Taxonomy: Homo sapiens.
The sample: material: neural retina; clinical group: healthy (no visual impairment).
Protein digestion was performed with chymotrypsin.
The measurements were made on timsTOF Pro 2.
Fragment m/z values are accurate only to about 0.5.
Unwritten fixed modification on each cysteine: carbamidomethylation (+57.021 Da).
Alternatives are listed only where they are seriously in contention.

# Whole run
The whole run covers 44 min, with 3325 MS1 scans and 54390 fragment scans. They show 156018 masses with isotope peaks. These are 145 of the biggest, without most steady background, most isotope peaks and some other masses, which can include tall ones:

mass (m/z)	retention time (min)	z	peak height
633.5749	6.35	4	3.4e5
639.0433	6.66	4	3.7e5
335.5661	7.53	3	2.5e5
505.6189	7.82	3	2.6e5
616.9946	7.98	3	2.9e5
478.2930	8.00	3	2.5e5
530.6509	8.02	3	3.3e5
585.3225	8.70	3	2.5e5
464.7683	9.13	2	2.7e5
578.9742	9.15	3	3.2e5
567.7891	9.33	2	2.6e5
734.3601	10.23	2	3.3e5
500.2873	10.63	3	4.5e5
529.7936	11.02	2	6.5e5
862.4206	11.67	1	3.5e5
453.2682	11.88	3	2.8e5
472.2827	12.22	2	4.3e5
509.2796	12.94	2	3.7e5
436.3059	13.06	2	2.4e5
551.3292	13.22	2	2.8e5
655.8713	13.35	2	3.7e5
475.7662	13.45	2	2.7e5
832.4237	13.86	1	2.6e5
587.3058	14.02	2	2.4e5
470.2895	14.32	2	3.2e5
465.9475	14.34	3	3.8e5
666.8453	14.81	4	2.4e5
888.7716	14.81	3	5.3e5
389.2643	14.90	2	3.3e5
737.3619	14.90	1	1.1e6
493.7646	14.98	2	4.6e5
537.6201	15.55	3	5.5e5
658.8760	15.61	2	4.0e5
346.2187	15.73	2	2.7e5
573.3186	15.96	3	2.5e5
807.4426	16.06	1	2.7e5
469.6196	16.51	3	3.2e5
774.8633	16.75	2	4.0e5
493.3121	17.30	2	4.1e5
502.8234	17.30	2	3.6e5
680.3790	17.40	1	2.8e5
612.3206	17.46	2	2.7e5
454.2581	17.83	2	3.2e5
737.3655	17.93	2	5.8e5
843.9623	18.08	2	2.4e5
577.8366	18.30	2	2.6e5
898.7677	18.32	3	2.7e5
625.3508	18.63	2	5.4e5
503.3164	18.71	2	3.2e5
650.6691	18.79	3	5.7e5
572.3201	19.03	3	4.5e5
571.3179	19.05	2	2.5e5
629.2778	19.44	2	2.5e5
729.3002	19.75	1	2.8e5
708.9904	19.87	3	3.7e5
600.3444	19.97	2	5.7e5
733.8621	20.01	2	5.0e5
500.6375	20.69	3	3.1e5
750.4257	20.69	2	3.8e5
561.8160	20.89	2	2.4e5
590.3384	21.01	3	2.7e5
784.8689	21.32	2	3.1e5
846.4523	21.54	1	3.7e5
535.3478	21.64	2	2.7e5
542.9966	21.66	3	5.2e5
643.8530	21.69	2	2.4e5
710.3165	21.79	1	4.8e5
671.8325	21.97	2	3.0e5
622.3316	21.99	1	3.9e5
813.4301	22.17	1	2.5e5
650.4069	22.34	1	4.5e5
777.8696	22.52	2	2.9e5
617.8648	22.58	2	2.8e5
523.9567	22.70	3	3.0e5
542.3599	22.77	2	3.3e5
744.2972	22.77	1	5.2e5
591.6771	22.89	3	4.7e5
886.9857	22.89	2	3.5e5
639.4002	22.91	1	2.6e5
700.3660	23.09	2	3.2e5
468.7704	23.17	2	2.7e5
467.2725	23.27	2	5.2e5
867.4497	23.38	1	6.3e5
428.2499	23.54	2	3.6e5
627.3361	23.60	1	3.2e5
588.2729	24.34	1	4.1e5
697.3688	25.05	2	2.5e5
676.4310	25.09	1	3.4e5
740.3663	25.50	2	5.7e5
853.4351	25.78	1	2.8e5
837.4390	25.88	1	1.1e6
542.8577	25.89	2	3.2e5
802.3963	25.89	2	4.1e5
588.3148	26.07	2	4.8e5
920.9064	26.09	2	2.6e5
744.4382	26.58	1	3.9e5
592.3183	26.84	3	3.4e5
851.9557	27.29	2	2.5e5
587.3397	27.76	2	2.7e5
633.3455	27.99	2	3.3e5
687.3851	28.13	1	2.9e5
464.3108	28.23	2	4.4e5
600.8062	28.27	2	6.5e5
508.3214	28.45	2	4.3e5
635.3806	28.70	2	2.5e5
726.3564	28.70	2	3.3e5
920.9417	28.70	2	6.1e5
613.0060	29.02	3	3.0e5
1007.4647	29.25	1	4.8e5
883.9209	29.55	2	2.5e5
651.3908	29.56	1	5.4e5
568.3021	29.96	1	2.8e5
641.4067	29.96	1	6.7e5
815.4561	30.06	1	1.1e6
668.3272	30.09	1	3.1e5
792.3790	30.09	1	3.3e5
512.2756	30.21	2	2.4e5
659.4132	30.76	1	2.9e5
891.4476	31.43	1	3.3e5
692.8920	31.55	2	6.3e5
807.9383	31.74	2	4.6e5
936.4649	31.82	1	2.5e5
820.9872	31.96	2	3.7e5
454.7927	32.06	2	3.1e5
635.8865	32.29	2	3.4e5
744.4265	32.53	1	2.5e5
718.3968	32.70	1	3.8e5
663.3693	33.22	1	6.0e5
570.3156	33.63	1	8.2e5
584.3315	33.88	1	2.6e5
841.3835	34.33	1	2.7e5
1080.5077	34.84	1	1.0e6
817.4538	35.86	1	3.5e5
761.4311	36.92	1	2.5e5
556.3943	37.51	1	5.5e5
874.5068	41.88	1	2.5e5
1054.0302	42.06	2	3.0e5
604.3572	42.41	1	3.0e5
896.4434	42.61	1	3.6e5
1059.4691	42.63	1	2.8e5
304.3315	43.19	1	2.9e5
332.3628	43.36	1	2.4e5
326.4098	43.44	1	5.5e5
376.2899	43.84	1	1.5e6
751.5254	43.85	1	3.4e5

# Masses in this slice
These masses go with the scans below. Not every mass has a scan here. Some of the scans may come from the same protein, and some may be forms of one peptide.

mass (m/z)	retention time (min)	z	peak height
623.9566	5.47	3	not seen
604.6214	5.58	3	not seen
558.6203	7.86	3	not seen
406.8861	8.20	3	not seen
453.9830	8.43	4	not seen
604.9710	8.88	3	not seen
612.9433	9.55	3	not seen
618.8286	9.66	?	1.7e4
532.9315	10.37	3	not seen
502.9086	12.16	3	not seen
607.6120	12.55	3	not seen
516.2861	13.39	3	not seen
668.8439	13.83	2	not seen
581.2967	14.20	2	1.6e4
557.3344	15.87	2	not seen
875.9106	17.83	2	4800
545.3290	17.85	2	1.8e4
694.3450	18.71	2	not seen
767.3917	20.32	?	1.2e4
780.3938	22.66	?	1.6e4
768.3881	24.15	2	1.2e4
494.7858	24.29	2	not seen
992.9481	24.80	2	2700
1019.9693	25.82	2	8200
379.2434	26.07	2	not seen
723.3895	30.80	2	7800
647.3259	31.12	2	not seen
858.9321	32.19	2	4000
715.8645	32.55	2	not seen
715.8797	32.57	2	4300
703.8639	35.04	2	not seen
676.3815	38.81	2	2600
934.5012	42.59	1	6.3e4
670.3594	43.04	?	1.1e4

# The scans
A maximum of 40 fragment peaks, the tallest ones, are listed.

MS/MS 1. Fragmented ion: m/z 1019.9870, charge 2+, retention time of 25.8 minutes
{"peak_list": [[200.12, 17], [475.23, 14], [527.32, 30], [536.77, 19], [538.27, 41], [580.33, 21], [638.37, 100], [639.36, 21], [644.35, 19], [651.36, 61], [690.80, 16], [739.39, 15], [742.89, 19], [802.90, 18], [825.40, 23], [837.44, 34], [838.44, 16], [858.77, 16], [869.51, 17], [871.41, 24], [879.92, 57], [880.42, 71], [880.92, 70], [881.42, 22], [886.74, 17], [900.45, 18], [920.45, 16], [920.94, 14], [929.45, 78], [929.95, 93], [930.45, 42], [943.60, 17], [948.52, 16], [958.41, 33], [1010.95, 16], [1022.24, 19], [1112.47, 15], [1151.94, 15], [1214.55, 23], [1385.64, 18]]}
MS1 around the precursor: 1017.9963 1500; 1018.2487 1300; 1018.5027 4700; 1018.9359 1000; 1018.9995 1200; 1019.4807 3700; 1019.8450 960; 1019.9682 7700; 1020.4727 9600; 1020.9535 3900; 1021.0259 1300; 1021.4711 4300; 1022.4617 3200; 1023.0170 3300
Fragment annotation: 538.27 -> y4, 651.36 -> y5, 825.40 -> y7, 527.32 -> b5, 958.41 -> b10, 1214.55 -> b13, 879.92 -> b18^2+, 929.45 -> b19^2+, 1010.95 -> precursor-18^2+
ID: DARAIGSASEGAQSSLQEVY (highly likely)
Source protein: Proteasome subunit alpha type-5 (PSMA5, P28066)

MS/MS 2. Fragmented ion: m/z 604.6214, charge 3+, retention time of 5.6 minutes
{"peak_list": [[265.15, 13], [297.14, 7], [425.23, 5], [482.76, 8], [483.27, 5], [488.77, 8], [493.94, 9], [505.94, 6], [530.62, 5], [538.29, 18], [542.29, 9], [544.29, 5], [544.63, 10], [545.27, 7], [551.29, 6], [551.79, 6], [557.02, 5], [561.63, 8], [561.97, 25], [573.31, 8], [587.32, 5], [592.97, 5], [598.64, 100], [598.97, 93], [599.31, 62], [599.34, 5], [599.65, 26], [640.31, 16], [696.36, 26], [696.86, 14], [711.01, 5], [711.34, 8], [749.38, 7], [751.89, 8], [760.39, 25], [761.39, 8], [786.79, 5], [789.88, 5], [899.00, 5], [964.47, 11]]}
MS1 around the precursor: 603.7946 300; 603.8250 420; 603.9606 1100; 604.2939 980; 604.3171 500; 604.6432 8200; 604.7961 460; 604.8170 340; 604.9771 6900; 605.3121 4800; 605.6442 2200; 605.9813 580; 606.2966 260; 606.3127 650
Fragment annotation: 297.14 -> y2, 425.23 -> y3, 640.31 -> y5, 711.34 -> y6, 488.77 -> y8^2+, 696.36 -> y12^2+, 760.39 -> y13^2+, 561.97 -> y14^3+, 964.47 -> b8, 482.76 -> b8^2+, 551.29 -> b9^2+, 542.29 -> b9-18^2+, 749.38 -> b13-18^2+, 265.15 -> a2, 598.64 -> precursor-18^3+
ID: EYQGKTEKHASQKDY (almost certain)
Source protein: Src substrate cortactin (CTTN, Q14247)

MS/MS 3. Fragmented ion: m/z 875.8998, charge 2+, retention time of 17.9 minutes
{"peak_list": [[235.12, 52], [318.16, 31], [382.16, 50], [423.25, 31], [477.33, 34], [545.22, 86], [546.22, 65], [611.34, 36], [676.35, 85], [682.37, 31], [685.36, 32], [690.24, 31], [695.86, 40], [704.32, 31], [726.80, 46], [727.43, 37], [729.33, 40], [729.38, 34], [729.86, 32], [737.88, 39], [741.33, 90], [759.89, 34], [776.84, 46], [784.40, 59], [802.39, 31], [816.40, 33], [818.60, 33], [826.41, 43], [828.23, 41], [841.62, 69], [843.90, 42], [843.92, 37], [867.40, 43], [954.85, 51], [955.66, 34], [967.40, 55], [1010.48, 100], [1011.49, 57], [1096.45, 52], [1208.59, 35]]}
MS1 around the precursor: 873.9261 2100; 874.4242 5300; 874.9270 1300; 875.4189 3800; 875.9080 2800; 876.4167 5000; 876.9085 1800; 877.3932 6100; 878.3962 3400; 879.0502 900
Fragment annotation: 382.16 -> y3, 545.22 -> y4, 741.33 -> y6, 967.40 -> y8, 1096.45 -> y9, 784.40 -> b8, 1010.48 -> b10, 1011.49 -> b10 M+1
ID: RGPVSGTEPEPVYSM[Oxidation]E (highly likely)
Source protein: Src substrate cortactin (CTTN, Q14247)

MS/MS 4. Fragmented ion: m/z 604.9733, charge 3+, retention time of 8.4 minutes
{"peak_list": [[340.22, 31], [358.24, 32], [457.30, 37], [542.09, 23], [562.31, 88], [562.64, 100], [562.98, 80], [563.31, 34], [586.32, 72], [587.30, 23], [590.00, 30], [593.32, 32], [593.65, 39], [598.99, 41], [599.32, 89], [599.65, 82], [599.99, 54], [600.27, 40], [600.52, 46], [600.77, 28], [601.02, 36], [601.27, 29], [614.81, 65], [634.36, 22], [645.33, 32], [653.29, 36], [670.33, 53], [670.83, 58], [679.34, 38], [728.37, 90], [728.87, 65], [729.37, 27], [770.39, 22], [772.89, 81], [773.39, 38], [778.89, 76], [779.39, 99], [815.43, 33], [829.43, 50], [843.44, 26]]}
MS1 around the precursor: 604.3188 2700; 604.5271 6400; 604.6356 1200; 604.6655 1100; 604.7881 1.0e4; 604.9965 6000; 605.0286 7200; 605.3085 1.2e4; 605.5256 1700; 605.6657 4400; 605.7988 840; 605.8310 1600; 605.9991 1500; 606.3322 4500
Fragment annotation: 614.81 -> y11^2+, 728.37 -> y13^2+, 778.89 -> y14^2+, 358.24 -> b4, 457.30 -> b5, 772.89 -> b15^2+, 829.43 -> b16^2+, 586.32 -> y10^2+ or y16^3+, 599.32 -> precursor-18^3+
ID: GAKTVQGSGHQEHINIH (almost certain)
Source protein: Src substrate cortactin (CTTN, Q14247)

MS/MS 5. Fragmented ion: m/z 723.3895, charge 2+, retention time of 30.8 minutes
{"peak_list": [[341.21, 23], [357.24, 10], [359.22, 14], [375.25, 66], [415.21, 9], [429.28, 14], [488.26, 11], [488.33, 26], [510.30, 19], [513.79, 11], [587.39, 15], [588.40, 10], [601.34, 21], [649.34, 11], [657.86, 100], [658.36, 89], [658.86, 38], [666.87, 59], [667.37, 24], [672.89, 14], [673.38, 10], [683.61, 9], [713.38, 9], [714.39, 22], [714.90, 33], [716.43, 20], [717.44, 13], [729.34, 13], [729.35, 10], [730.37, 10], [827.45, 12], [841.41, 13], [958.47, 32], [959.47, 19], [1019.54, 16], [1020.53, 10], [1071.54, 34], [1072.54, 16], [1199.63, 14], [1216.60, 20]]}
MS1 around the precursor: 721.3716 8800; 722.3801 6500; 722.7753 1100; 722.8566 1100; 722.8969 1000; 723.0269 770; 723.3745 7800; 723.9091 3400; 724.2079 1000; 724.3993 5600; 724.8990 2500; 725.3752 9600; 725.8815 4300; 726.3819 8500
Fragment annotation: 375.25 -> y3, 587.39 -> y5, 716.43 -> y6, 1216.60 -> y10, 672.89 -> y11^2+, 359.22 -> b3, 601.34 -> b5, 1071.54 -> b9, 1199.63 -> b10, 657.86 -> b11^2+, 357.24 -> y3-18, 827.45 -> y7-18, 341.21 -> b3-18, 713.38 -> b6-17, 841.41 -> b7-18, 488.26 -> b4 or y4, 958.47 -> y8 or b8, 714.39 -> precursor-18^2+, 1072.54 -> b9 M+1
ID: TKEELEEVIKDI (almost certain)
Source protein: Proteasome subunit alpha type-5 (PSMA5, P28066)

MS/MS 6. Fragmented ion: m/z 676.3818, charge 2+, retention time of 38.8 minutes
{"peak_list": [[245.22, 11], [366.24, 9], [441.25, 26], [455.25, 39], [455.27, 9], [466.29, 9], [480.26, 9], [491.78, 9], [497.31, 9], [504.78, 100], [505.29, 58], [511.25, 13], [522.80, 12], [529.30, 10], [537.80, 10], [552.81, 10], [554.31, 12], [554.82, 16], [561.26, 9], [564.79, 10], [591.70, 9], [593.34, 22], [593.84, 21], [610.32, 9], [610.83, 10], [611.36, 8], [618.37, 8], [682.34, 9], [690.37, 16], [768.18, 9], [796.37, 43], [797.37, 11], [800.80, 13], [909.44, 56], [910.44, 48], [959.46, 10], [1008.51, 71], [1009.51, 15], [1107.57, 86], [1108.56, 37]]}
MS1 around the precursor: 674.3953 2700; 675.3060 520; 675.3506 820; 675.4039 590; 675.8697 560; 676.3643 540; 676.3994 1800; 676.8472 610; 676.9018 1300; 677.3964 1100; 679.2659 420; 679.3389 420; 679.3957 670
Fragment annotation: 245.22 -> y2, 511.25 -> b5, 610.32 -> b6, 796.37 -> b8, 909.44 -> b9, 455.25 -> b9^2+, 1008.51 -> b10, 504.78 -> b10^2+, 1107.57 -> b11, 554.31 -> b11^2+, 610.83 -> b12^2+, 593.34 -> b6-17, 797.37 -> b8 M+1, 1009.51 -> b10 M+1, 1108.56 -> b11 M+1
ID: TTGHNVADLVVIL (almost certain)
Source protein: Interleukin enhancer-binding factor 2 (ILF2, Q12905)

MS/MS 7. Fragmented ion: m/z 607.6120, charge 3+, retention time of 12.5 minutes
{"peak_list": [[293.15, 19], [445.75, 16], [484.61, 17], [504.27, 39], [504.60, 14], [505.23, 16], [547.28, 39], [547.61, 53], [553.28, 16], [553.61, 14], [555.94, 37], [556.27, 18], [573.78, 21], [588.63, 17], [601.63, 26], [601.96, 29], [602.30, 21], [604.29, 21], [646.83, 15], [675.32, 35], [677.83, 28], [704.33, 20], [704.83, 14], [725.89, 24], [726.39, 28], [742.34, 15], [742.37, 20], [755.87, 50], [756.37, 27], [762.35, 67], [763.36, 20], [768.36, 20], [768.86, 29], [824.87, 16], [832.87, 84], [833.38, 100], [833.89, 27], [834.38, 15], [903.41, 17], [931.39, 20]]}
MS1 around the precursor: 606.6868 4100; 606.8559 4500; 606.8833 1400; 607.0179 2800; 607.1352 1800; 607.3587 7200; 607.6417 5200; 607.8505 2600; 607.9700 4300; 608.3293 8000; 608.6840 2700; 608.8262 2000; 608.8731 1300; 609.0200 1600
Fragment annotation: 604.29 -> y5, 675.32 -> y6, 762.35 -> y7, 445.75 -> y8^2+, 646.83 -> y11^2+, 704.33 -> y12^2+, 768.36 -> y13^2+, 832.87 -> y14^2+, 555.94 -> y14^3+, 931.39 -> b8, 573.78 -> b10^2+, 755.87 -> b14^2+, 504.27 -> b14^3+, 547.61 -> b15^3+, 293.15 -> y2-18, 601.96 -> precursor-18^3+, 763.36 -> y7 M+1
ID: GVEQDRMDKSAVGHEY (almost certain)
Source protein: Src substrate cortactin (CTTN, Q14247)

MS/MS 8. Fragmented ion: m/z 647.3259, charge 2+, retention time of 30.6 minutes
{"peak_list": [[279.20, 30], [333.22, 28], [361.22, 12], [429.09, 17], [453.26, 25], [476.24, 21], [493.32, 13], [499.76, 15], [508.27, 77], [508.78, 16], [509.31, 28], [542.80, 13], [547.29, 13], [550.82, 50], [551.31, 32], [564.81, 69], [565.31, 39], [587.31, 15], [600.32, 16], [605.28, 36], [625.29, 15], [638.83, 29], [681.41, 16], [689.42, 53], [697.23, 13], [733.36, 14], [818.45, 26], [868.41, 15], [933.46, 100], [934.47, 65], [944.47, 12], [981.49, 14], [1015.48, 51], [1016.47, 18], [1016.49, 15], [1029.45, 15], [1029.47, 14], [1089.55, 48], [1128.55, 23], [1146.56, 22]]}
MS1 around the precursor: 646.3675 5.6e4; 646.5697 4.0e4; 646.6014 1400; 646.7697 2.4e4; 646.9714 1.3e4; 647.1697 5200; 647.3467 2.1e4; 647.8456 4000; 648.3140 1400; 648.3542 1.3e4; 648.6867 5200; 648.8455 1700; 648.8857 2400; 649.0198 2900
Fragment annotation: 279.20 -> y2, 689.42 -> y6, 818.45 -> y7, 933.46 -> y8, 1089.55 -> y10, 1146.56 -> y11, 361.22 -> b4, 476.24 -> b5, 605.28 -> b6, 733.36 -> b7, 1015.48 -> b10, 508.27 -> b10^2+, 1128.55 -> b11, 587.31 -> b6-18, 333.22 -> a4, 564.81 -> b11^2+ or y11-18^2+, 934.47 -> y8 M+1, 1016.47 -> b10 M+1
ID: FGGVDEKGPQLF (almost certain)
Source protein: Proteasome subunit alpha type-5 (PSMA5, P28066)

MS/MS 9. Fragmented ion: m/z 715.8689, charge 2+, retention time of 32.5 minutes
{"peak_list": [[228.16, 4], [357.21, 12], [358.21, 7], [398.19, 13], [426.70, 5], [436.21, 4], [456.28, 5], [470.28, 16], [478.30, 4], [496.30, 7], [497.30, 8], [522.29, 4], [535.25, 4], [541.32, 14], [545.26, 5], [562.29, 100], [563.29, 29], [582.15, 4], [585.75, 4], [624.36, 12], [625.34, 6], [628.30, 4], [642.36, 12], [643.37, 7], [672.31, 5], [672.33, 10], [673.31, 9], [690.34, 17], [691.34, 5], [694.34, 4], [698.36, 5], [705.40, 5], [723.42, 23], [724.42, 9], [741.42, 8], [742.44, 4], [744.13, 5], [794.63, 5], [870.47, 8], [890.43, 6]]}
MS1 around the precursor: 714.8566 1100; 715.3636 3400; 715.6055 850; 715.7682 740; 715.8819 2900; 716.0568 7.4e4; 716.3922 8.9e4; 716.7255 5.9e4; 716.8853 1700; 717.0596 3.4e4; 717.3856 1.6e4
Fragment annotation: 562.29 -> y5, 690.34 -> y6, 890.43 -> y8, 228.16 -> b2, 357.21 -> b3, 470.28 -> b4, 541.32 -> b5, 642.36 -> b6, 741.42 -> b7, 545.26 -> y5-17, 672.33 -> y6-18, 624.36 -> b6-18, 723.42 -> b7-18, 563.29 -> y5 M+1, 691.34 -> y6 M+1, 742.44 -> b7 M+1
ID: NIELATVQPGQNF (almost certain)
Source protein: Proteasome subunit alpha type-5 (PSMA5, P28066)

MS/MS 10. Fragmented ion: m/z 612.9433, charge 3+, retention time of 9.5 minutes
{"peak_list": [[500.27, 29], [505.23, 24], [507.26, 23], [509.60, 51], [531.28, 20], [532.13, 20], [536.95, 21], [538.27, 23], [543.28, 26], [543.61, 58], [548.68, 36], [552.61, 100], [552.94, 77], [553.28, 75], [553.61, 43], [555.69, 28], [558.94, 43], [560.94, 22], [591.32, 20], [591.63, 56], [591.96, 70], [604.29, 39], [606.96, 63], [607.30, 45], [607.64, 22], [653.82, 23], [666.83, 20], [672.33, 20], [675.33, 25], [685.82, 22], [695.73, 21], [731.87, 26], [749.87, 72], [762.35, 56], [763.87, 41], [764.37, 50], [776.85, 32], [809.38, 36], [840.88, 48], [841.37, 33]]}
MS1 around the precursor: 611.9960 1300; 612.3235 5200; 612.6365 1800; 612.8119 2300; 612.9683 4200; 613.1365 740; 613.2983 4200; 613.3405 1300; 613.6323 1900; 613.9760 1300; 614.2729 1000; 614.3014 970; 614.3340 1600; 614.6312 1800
Relative to scan 7, this peptide measures about 15.99 Da heavier. Shared peaks include that scan's y5, y6 and y7. Shifted by that mass, divided by the ion's charge: scan 7's b14^2+ to 763.87, y14^2+ to 840.88.
Fragment annotation: 505.23 -> y4, 604.29 -> y5, 675.33 -> y6, 762.35 -> y7, 840.88 -> y14^2+, 538.27 -> b9^2+, 666.83 -> b12^2+, 695.73 -> b13^2+, 763.87 -> b14^2+, 606.96 -> precursor-18^3+
ID: GVEQDRM[Oxidation]DKSAVGHEY (almost certain)
Source protein: Src substrate cortactin (CTTN, Q14247)

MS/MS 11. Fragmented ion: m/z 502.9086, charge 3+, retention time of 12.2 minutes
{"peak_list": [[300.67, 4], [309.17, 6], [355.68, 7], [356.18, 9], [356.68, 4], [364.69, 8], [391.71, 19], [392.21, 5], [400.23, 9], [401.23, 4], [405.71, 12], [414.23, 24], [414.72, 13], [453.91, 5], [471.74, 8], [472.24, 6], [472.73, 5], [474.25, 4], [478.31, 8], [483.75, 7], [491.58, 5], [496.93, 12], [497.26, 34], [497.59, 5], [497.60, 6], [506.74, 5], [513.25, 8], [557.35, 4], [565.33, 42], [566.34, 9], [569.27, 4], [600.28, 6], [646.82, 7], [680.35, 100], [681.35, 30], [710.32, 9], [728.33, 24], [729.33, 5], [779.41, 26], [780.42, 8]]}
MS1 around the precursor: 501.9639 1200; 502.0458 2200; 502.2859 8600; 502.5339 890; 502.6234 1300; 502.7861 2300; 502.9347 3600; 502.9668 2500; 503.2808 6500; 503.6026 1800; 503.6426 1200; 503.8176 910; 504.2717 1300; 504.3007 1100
Fragment annotation: 478.31 -> y4, 565.33 -> y5, 680.35 -> y6, 779.41 -> y7, 513.25 -> b4, 600.28 -> b5, 300.67 -> b5^2+, 728.33 -> b6, 364.69 -> b6^2+, 414.23 -> b7^2+, 471.74 -> b8^2+, 710.32 -> y12^2+ or b6-18, 497.26 -> precursor-18^3+, 566.34 -> y5 M+1, 681.35 -> y6 M+1, 729.33 -> b6 M+1, 780.42 -> y7 M+1
ID: SKHCSQVDSVRGF (almost certain)
Source protein: Src substrate cortactin (CTTN, Q14247)

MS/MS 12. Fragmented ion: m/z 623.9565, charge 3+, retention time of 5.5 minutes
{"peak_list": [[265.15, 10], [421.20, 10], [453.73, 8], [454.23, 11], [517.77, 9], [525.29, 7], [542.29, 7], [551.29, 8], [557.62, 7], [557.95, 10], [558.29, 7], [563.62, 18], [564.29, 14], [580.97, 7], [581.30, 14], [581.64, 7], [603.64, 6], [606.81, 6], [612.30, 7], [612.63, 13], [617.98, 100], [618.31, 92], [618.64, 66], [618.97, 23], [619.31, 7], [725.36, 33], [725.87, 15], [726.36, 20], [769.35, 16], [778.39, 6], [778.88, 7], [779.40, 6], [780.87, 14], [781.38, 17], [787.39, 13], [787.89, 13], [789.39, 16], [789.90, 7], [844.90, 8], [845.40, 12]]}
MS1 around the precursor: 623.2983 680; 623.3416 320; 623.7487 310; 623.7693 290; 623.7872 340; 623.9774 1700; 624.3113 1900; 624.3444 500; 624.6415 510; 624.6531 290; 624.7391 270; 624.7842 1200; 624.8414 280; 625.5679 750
Fragment annotation: 769.35 -> y6, 453.73 -> y7^2+, 517.77 -> y8^2+, 725.36 -> y12^2+, 789.39 -> y13^2+, 581.30 -> y14^3+, 421.20 -> b3, 551.29 -> b9^2+, 787.39 -> b13^2+, 844.90 -> b14^2+, 542.29 -> b9-18^2+, 606.81 -> b10-18^2+, 778.39 -> b13-18^2+, 265.15 -> a2, 617.98 -> precursor-18^3+
ID: EYQGKTEKHESQKDY (almost certain)
Source protein: Src substrate cortactin (CTTN, Q14247)

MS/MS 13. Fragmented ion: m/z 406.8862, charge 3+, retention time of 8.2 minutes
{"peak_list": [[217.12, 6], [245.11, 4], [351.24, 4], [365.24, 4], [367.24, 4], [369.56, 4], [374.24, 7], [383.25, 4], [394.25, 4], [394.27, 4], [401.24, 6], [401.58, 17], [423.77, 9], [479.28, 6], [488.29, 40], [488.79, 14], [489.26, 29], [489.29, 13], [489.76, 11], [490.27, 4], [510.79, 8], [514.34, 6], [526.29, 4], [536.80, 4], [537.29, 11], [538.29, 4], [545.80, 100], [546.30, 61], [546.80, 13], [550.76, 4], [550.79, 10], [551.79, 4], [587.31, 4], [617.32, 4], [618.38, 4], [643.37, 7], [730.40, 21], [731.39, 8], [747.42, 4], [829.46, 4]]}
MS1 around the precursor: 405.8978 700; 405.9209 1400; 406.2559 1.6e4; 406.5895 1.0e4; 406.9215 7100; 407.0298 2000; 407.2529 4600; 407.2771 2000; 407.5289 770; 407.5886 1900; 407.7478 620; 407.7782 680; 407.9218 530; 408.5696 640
Fragment annotation: 545.80 -> y10^2+, 730.40 -> b6, 488.29 -> b4 or y9^2+
ID: KDMLLERGVSA (more likely than not) or MIESGVINLKD (less likely)
More than one peptide fits the precursor and some of the fragments.
Source protein: Transcription elongation regulator 1 (TCERG1, O14776), if the peptide is right

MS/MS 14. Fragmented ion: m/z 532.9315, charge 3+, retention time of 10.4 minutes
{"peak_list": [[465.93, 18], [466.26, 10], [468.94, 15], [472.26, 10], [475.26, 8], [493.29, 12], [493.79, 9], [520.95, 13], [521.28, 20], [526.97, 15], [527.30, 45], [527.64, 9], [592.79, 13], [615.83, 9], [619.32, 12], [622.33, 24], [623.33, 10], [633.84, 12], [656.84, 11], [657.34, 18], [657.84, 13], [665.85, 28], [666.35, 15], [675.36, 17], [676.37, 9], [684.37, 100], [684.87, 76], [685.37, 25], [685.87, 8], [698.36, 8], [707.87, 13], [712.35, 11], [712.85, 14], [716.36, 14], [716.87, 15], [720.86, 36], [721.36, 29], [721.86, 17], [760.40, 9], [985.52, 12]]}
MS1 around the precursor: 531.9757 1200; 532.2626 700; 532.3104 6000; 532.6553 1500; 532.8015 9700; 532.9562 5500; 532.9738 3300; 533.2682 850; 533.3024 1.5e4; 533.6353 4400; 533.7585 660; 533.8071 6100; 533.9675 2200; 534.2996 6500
Fragment annotation: 592.79 -> y10^2+, 720.86 -> y12^2+, 684.37 -> b6, 465.93 -> b8^2+, 622.33 -> b11^2+, 665.85 -> b12^2+, 716.36 -> b13^2+, 656.84 -> y11^2+ or b12-18^2+, 527.30 -> precursor-18^3+
ID: GVQKDRMDKNASTF (almost certain)
Source protein: Src substrate cortactin (CTTN, Q14247)

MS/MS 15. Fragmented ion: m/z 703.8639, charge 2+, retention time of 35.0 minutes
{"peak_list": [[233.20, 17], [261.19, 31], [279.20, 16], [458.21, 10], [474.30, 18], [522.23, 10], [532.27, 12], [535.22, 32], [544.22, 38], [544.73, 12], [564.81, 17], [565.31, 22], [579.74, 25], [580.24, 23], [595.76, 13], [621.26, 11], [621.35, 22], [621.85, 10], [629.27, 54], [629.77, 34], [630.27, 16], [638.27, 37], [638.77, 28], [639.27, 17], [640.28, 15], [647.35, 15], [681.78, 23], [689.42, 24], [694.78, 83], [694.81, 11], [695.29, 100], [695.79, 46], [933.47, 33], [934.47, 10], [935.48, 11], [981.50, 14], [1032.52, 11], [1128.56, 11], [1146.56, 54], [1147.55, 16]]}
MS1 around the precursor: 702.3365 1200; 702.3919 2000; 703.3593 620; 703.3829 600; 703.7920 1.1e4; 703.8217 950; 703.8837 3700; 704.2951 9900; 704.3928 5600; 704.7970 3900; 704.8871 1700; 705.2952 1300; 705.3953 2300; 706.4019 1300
Against scan 8, the neutral mass is about 113.08 Da heavier. Recurring here: that scan's y2, y6, y8 and y11. Moved by the same mass: that scan's b4 to 474.30 (b5 here), b10 to 1128.56 (b11 here).
Fragment annotation: 279.20 -> y2, 689.42 -> y6, 933.47 -> y8, 1032.52 -> y9, 1146.56 -> y11, 647.35 -> y12^2+, 261.19 -> b2, 474.30 -> b5, 1128.56 -> b11, 621.35 -> b12^2+, 458.21 -> y8-18^2+, 233.20 -> a2, 564.81 -> b11^2+ or y11-18^2+, 695.29 -> precursor-18^2+, 934.47 -> y8 M+1, 1147.55 -> y11 M+1
ID: LFGGVDEKGPQLF (highly likely)
Source protein: Proteasome subunit alpha type-5 (PSMA5, P28066)

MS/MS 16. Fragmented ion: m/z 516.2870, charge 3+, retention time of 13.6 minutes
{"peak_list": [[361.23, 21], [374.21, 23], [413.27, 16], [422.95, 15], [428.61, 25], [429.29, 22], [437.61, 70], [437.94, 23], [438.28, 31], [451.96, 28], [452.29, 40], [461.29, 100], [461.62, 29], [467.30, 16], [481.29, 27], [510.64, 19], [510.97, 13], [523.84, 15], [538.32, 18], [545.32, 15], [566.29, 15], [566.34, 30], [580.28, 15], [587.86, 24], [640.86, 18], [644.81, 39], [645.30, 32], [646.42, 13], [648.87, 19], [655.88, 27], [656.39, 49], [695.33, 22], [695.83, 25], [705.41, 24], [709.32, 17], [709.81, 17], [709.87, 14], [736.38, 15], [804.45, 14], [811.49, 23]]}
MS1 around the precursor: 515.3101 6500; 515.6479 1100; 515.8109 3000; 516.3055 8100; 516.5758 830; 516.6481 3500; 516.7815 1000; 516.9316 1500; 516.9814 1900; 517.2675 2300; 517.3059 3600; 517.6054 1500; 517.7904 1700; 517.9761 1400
Fragment annotation: 374.21 -> y3, 811.49 -> y7, 648.87 -> y11^2+, 705.41 -> y12^2+, 736.38 -> b6, 481.29 -> b8^2+, 655.88 -> b11^2+, 437.61 -> b11^3+, 461.29 -> b12^3+, 361.23 -> b3-18
ID: HIQKDNPKIVHAF (highly likely)
Source protein: CDGSH iron-sulfur domain-containing protein 1 (CISD1, Q9NZ45)

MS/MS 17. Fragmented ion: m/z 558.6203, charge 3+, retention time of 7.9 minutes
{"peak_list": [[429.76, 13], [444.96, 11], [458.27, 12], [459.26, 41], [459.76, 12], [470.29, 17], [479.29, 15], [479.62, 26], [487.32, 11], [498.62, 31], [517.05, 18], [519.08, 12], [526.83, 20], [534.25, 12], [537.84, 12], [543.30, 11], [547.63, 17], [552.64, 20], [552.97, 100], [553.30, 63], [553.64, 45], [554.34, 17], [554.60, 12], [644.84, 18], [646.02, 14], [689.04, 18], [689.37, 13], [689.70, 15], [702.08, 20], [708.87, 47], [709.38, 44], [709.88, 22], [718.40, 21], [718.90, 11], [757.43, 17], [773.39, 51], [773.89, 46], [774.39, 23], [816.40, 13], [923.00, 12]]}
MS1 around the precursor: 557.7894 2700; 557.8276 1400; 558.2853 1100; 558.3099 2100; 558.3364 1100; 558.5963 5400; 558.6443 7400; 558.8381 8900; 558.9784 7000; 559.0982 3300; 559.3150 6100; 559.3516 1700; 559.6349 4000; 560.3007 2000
Fragment annotation: 534.25 -> y5, 816.40 -> y8, 459.26 -> y9^2+, 644.84 -> y12^2+, 708.87 -> y13^2+, 773.39 -> y14^2+, 757.43 -> b6, 429.76 -> b7^2+, 458.27 -> b8^2+, 718.40 -> b13^2+, 498.62 -> b14^3+, 552.97 -> precursor-18^3+
ID: KEKELETGPKASHGY (almost certain)
Source protein: Src substrate cortactin (CTTN, Q14247)

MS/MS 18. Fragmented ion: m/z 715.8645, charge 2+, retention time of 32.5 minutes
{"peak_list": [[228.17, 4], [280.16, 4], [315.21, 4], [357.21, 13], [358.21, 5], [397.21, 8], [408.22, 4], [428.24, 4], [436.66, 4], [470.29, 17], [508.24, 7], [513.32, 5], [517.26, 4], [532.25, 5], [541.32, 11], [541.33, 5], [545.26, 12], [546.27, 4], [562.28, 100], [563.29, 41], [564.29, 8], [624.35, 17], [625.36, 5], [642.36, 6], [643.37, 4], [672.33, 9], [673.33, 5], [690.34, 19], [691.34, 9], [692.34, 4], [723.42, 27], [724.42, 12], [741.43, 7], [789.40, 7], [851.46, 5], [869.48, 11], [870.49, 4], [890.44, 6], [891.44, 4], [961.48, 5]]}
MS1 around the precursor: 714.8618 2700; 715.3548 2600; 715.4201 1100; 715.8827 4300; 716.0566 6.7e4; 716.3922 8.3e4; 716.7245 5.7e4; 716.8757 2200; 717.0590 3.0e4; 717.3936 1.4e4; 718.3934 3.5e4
Same precursor as scan 9 and at about the same time. Shared peaks include that scan's b3, b4, b5, b6, b7, y5, y6 and y8.
Fragment annotation: 280.16 -> y2, 408.22 -> y3, 562.28 -> y5, 690.34 -> y6, 789.40 -> y7, 890.44 -> y8, 961.48 -> y9, 228.17 -> b2, 357.21 -> b3, 470.29 -> b4, 541.32 -> b5, 642.36 -> b6, 741.43 -> b7, 869.48 -> b8, 545.26 -> y5-17, 672.33 -> y6-18, 624.35 -> b6-18, 723.42 -> b7-18, 851.46 -> b8-18, 513.32 -> a5, 546.27 -> y5-17 M+1, 563.29 -> y5 M+1, 691.34 -> y6 M+1, 870.49 -> b8 M+1, 891.44 -> y8 M+1
ID: NIELATVQPGQNF (almost certain)
Source protein: Proteasome subunit alpha type-5 (PSMA5, P28066)

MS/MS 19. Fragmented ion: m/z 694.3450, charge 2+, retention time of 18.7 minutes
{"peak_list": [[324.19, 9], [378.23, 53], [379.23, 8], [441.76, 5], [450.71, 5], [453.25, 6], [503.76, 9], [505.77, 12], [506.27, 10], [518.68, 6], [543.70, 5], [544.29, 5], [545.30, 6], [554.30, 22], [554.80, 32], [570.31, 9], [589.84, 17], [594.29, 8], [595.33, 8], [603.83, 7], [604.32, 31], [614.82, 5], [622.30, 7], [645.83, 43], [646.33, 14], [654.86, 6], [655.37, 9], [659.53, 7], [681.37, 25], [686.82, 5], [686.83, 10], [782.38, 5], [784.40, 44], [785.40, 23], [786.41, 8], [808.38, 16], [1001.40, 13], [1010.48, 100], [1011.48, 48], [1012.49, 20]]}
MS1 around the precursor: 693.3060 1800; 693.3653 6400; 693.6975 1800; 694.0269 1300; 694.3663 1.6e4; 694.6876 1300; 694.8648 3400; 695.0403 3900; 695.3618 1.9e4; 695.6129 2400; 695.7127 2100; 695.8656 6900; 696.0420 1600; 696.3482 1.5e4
Compared with scan 3, the neutral mass is about 363.11 Da lighter. Recurring here: that scan's b8 and b10. Shifted by that mass: scan 3's y6 to 378.23 (y3 here), y8 to 604.32 (y5 here).
Fragment annotation: 378.23 -> y3, 604.32 -> y5, 554.30 -> b6, 655.37 -> b7, 784.40 -> b8, 1010.48 -> b10, 505.77 -> b10^2+, 603.83 -> b12^2+, 379.23 -> y3 M+1, 785.40 -> b8 M+1, 1011.48 -> b10 M+1
ID: RGPVSGTEPEPVY (highly likely)
Source protein: Src substrate cortactin (CTTN, Q14247)

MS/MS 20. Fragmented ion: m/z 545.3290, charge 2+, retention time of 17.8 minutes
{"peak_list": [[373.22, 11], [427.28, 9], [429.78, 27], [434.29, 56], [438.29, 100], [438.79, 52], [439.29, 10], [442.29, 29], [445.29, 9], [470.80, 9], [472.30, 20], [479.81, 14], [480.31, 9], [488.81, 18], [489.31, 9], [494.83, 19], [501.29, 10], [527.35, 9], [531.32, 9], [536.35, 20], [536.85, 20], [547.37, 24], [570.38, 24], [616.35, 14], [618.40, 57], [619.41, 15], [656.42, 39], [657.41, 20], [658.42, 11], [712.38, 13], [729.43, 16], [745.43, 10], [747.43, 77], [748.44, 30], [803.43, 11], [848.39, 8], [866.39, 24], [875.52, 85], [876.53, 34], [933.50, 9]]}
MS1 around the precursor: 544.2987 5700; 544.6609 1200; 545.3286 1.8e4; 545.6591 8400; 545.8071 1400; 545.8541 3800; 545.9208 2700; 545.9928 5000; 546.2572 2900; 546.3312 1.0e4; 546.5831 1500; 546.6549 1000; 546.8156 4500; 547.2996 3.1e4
Fragment annotation: 434.29 -> y4, 547.37 -> y5, 618.40 -> y6, 747.43 -> y7, 875.52 -> y8, 438.29 -> y8^2+, 494.83 -> y9^2+, 472.30 -> b4, 656.42 -> b6, 729.43 -> y7-18, 536.35 -> precursor-18^2+, 619.41 -> y6 M+1, 657.41 -> b6 M+1, 748.44 -> y7 M+1, 876.53 -> y8 M+1
ID: TLKEAIKSSL (almost certain)
Source protein: Proteasome subunit alpha type-5 (PSMA5, P28066)

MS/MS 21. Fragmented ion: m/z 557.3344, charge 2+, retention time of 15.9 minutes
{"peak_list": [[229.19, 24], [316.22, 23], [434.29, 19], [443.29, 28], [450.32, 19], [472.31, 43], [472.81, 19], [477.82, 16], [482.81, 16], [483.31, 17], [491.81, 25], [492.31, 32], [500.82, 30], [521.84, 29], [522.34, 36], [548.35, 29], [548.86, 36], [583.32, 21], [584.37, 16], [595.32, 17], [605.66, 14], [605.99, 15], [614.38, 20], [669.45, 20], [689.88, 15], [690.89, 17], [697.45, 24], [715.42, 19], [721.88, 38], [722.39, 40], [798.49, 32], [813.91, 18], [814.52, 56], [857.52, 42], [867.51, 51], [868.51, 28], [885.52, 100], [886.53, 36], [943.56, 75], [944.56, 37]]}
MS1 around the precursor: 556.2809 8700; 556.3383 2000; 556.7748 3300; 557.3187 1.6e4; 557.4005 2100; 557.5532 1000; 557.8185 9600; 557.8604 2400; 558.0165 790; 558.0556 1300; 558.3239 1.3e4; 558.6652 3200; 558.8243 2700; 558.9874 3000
Fragment annotation: 229.19 -> y2, 316.22 -> y3, 814.52 -> y7, 943.56 -> y8, 472.31 -> y8^2+, 521.84 -> y9^2+, 584.37 -> b5, 697.45 -> b6, 798.49 -> b7, 885.52 -> b8, 443.29 -> b8^2+, 491.81 -> b9^2+, 867.51 -> b8-18, 669.45 -> a6 or y6-17, 548.35 -> precursor-18^2+, 886.53 -> b8 M+1, 944.56 -> y8 M+1
ID: AVEKRITSPL (almost certain)
Source protein: Proteasome subunit alpha type-5 (PSMA5, P28066)

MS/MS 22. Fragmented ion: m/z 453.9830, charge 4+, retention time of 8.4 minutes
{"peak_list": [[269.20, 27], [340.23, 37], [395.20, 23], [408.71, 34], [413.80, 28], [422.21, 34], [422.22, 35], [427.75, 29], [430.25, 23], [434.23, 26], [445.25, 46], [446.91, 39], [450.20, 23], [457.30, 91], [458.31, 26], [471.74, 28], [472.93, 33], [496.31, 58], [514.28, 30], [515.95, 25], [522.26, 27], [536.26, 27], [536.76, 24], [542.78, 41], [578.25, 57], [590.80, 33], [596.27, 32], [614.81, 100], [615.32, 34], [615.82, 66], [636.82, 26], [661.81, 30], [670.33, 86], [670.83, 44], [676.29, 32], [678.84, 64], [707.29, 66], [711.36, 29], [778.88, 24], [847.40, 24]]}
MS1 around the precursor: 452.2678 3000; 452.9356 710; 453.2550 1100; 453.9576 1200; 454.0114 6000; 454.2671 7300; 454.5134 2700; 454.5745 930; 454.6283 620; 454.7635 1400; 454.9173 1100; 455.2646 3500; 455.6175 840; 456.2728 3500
The same neutral mass as scan 4, at another charge and at about the same time. Recurring here: scan 4's b5, y11^2+ and y14^2+.
Fragment annotation: 269.20 -> y2, 496.31 -> y4, 514.28 -> y8^2+, 542.78 -> y9^2+, 614.81 -> y11^2+, 678.84 -> y12^2+, 778.88 -> y14^2+, 457.30 -> b5, 590.80 -> b12^2+, 515.95 -> b15^3+, 711.36 -> b8-18, 458.31 -> b5 M+1
ID: GAKTVQGSGHQEHINIH (almost certain)
Source protein: Src substrate cortactin (CTTN, Q14247)

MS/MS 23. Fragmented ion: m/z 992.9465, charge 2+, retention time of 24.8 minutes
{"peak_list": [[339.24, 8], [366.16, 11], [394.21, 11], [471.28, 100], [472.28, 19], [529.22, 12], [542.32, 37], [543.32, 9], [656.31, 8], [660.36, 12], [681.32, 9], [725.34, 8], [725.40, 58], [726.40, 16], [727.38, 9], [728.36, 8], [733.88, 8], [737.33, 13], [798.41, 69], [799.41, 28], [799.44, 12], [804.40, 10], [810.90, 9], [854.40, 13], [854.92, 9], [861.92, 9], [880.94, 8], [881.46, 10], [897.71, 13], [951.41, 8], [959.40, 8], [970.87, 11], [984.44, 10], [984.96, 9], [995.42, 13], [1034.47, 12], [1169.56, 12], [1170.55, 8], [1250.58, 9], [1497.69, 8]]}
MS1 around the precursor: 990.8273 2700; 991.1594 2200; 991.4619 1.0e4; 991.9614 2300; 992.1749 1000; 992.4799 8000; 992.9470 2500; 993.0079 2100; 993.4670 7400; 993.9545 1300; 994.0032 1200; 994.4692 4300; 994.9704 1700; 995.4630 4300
Fragment annotation: 366.16 -> y3, 529.22 -> y4, 725.40 -> y6, 854.40 -> y7, 951.41 -> y8, 660.36 -> b6, 804.40 -> b8, 1034.47 -> b10, 726.40 -> y6 M+1
ID: SYRGPVSGTEPEPVYSME (highly likely)
Source protein: Src substrate cortactin (CTTN, Q14247)

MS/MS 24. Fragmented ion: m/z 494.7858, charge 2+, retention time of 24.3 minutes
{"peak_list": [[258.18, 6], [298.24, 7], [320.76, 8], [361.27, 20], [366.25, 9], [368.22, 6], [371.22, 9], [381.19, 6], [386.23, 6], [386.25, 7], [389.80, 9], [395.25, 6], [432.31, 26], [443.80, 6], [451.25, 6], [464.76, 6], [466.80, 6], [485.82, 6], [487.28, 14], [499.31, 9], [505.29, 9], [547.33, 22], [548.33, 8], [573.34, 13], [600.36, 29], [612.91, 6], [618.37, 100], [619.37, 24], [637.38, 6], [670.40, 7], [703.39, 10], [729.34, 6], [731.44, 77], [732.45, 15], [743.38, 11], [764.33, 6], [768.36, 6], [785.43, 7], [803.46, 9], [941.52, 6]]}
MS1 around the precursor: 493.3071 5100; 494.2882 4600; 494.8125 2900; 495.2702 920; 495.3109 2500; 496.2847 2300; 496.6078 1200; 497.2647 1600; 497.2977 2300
Fragment annotation: 361.27 -> y3, 432.31 -> y4, 547.33 -> y5, 618.37 -> y6, 731.44 -> y7, 366.25 -> y7^2+, 451.25 -> y9^2+, 258.18 -> b3, 371.22 -> b4, 600.36 -> y6-18 or a7, 485.82 -> precursor-18^2+, 548.33 -> y5 M+1, 619.37 -> y6 M+1, 732.45 -> y7 M+1
ID: SGLIADAKTL (almost certain)
Source protein: Proteasome subunit alpha type-5 (PSMA5, P28066)

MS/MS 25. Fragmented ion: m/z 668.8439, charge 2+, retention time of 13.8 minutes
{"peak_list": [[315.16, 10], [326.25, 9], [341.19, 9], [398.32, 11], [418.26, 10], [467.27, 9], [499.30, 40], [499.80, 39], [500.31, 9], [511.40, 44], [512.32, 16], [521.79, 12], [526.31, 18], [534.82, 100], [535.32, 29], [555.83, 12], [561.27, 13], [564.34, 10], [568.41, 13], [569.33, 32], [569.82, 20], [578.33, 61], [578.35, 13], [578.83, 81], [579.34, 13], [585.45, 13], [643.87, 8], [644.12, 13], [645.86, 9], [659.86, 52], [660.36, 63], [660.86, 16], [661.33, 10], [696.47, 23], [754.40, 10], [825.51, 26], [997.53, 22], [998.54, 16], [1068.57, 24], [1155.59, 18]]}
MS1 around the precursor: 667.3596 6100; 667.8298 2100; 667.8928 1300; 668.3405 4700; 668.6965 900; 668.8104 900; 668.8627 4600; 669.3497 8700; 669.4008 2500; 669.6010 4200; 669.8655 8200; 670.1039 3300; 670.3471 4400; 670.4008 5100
Fragment annotation: 398.32 -> b3, 511.40 -> b4, 568.41 -> b5, 696.47 -> b6, 825.51 -> b7, 997.53 -> b9, 499.30 -> b9^2+, 1068.57 -> b10, 534.82 -> b10^2+, 1155.59 -> b11, 578.33 -> b11^2+, 659.86 -> precursor-18^2+, 998.54 -> b9 M+1
ID: RKILGQEGDASY (almost certain)
Source protein: Interleukin enhancer-binding factor 2 (ILF2, Q12905)

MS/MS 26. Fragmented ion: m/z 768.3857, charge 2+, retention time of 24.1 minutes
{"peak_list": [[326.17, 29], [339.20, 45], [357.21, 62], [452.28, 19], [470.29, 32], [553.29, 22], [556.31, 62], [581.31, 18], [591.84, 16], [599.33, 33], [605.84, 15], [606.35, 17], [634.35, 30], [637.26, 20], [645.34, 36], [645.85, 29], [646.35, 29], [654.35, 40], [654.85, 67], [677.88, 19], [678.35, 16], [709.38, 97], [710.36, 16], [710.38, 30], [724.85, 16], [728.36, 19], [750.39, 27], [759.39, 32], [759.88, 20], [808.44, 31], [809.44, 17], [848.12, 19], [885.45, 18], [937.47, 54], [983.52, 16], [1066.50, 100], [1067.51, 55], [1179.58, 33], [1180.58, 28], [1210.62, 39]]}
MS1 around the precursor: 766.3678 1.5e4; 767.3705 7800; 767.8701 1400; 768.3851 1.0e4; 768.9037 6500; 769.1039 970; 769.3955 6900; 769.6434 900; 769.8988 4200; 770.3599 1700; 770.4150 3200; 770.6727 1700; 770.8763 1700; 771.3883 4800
Fragment annotation: 326.17 -> y3, 553.29 -> y5, 709.38 -> y6, 808.44 -> y7, 937.47 -> y8, 1066.50 -> y9, 1179.58 -> y10, 654.35 -> y11^2+, 357.21 -> b3, 470.29 -> b4, 599.33 -> b5, 728.36 -> b6, 983.52 -> b8, 556.31 -> b9^2+, 1210.62 -> b10, 605.84 -> b10^2+, 634.35 -> b11^2+, 677.88 -> b12^2+, 339.20 -> b3-18, 452.28 -> b4-18, 581.31 -> b5-18, 759.39 -> precursor-18^2+, 1067.51 -> y9 M+1, 1180.58 -> y10 M+1
ID: EVQIEEVRQVGSY (almost certain)
Source protein: Interleukin enhancer-binding factor 2 (ILF2, Q12905)

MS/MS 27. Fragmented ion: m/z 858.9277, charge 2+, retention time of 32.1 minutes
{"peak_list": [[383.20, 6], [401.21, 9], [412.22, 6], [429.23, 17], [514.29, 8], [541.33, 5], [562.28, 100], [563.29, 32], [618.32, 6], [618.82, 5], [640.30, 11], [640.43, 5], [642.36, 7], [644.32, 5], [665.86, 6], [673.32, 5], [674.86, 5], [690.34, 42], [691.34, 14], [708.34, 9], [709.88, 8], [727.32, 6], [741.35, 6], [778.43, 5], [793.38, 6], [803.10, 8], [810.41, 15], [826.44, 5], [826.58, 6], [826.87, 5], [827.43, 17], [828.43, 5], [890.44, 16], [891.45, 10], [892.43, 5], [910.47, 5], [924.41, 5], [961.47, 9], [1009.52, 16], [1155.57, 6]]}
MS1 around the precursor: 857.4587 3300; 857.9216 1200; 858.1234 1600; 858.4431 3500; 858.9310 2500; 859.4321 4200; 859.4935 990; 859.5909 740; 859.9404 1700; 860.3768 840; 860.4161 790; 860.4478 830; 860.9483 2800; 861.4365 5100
Relative to scan 9, this peptide measures about 286.12 Da heavier. Shared peaks include scan 9's y5, y6 and y8. Shifted by that mass: that scan's b2 to 514.29 (b5 here), b5 to 827.43 (b8 here).
Fragment annotation: 562.28 -> y5, 690.34 -> y6, 890.44 -> y8, 961.47 -> y9, 401.21 -> b4, 514.29 -> b5, 827.43 -> b8, 1155.57 -> b11, 673.32 -> y6-17, 383.20 -> b4-18, 810.41 -> b8-17, 910.47 -> b9-18, 1009.52 -> b10-18, 563.29 -> y5 M+1, 691.34 -> y6 M+1, 828.43 -> b8 M+1, 891.45 -> y8 M+1
ID: NATNIELATVQPGQNF (highly likely)
Source protein: Proteasome subunit alpha type-5 (PSMA5, P28066)

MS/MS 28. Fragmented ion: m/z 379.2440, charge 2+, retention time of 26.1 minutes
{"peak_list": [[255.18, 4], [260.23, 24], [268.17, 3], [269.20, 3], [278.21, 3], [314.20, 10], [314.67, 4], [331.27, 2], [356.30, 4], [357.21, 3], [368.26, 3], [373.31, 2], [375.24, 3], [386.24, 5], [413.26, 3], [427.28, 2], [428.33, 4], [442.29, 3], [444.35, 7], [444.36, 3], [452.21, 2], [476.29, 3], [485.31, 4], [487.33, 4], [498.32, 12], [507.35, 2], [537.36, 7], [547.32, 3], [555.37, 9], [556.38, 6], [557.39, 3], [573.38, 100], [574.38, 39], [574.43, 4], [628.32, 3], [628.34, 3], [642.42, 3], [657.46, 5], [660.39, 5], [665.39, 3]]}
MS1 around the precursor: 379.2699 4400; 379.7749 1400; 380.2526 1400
Fragment annotation: 260.23 -> y2, 373.31 -> y3, 444.35 -> y4, 573.38 -> y5, 314.20 -> b3, 498.32 -> b5, 356.30 -> y3-17, 427.28 -> y4-17, 555.37 -> y5-18, 574.38 -> y5 M+1
ID: AIEAIKL (almost certain)
Source protein: Proteasome subunit alpha type-5 (PSMA5, P28066)

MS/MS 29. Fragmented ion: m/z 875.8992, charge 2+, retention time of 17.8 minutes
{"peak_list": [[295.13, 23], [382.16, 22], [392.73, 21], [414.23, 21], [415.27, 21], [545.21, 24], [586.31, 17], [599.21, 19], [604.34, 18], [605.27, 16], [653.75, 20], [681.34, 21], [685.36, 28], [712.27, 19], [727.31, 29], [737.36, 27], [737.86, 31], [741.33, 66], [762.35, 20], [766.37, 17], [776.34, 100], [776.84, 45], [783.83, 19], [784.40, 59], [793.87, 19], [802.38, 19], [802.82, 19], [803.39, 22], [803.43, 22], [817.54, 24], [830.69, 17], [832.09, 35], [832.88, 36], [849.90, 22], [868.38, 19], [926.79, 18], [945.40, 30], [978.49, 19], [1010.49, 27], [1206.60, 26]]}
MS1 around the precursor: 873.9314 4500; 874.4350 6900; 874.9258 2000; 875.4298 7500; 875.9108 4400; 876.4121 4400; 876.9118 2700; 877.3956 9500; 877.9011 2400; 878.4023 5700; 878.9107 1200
Same precursor as scan 3 and at about the same time. Shared peaks include scan 3's b8, b10, y3, y4 and y6.
Fragment annotation: 295.13 -> y2, 382.16 -> y3, 545.21 -> y4, 741.33 -> y6, 784.40 -> b8, 392.73 -> b8^2+, 1010.49 -> b10, 1206.60 -> b12, 685.36 -> b13^2+, 802.38 -> b15^2+, 766.37 -> b8-18
ID: RGPVSGTEPEPVYSM[Oxidation]E (highly likely)
Source protein: Src substrate cortactin (CTTN, Q14247)

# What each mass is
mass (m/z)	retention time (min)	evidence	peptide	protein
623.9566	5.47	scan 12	EYQGKTEKHESQKDY	CTTN
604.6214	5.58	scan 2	EYQGKTEKHASQKDY	CTTN
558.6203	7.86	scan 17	KEKELETGPKASHGY	CTTN
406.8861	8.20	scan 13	KDMLLERGVSA (uncertain)	TCERG1, if the peptide is right
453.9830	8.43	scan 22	GAKTVQGSGHQEHINIH	CTTN
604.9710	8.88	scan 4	GAKTVQGSGHQEHINIH	CTTN
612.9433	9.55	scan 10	GVEQDRM[Oxidation]DKSAVGHEY	CTTN
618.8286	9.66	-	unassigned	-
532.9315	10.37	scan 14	GVQKDRMDKNASTF	CTTN
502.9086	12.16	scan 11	SKHCSQVDSVRGF	CTTN
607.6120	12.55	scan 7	GVEQDRMDKSAVGHEY	CTTN
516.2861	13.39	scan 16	HIQKDNPKIVHAF	CISD1
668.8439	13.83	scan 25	RKILGQEGDASY	ILF2
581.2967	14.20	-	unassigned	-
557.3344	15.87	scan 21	AVEKRITSPL	PSMA5
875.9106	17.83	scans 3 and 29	RGPVSGTEPEPVYSM[Oxidation]E	CTTN
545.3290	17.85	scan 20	TLKEAIKSSL	PSMA5
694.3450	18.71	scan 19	RGPVSGTEPEPVY	CTTN
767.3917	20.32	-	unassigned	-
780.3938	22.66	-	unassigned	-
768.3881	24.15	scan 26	EVQIEEVRQVGSY	ILF2
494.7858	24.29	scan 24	SGLIADAKTL	PSMA5
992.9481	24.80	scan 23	SYRGPVSGTEPEPVYSME	CTTN
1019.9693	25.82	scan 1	DARAIGSASEGAQSSLQEVY	PSMA5
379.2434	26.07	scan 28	AIEAIKL	PSMA5
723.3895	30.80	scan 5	TKEELEEVIKDI	PSMA5
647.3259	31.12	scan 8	FGGVDEKGPQLF	PSMA5
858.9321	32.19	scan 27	NATNIELATVQPGQNF	PSMA5
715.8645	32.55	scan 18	NIELATVQPGQNF	PSMA5
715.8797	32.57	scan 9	NIELATVQPGQNF	PSMA5
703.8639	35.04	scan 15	LFGGVDEKGPQLF	PSMA5
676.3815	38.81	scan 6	TTGHNVADLVVIL	ILF2
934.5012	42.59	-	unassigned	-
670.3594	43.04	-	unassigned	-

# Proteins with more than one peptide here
- Scans 1, 5, 8, 9, 15, 18, 20, 21, 24, 27 and 28: 10 peptides of Proteasome subunit alpha type-5 (PSMA5, P28066). These scans cover residues 27-33, 49-58, 79-88, 142-154, 166-185, 190-199, 211-226 and 230-241 of its 241 residues.
- Scans 2, 3, 4, 7, 10, 11, 12, 14, 17, 19, 22, 23 and 29: 10 peptides of Src substrate cortactin (CTTN, Q14247). These scans cover residues 40-56, 70-84, 89-104, 109-121, 140-154, 214-228, 311-324 and 432-449 of its 550 residues.
- Scans 6, 25 and 26: 3 peptides of Interleukin enhancer-binding factor 2 (ILF2, Q12905). These scans cover residues 96-108, 114-126 and 327-338 of its 390 residues.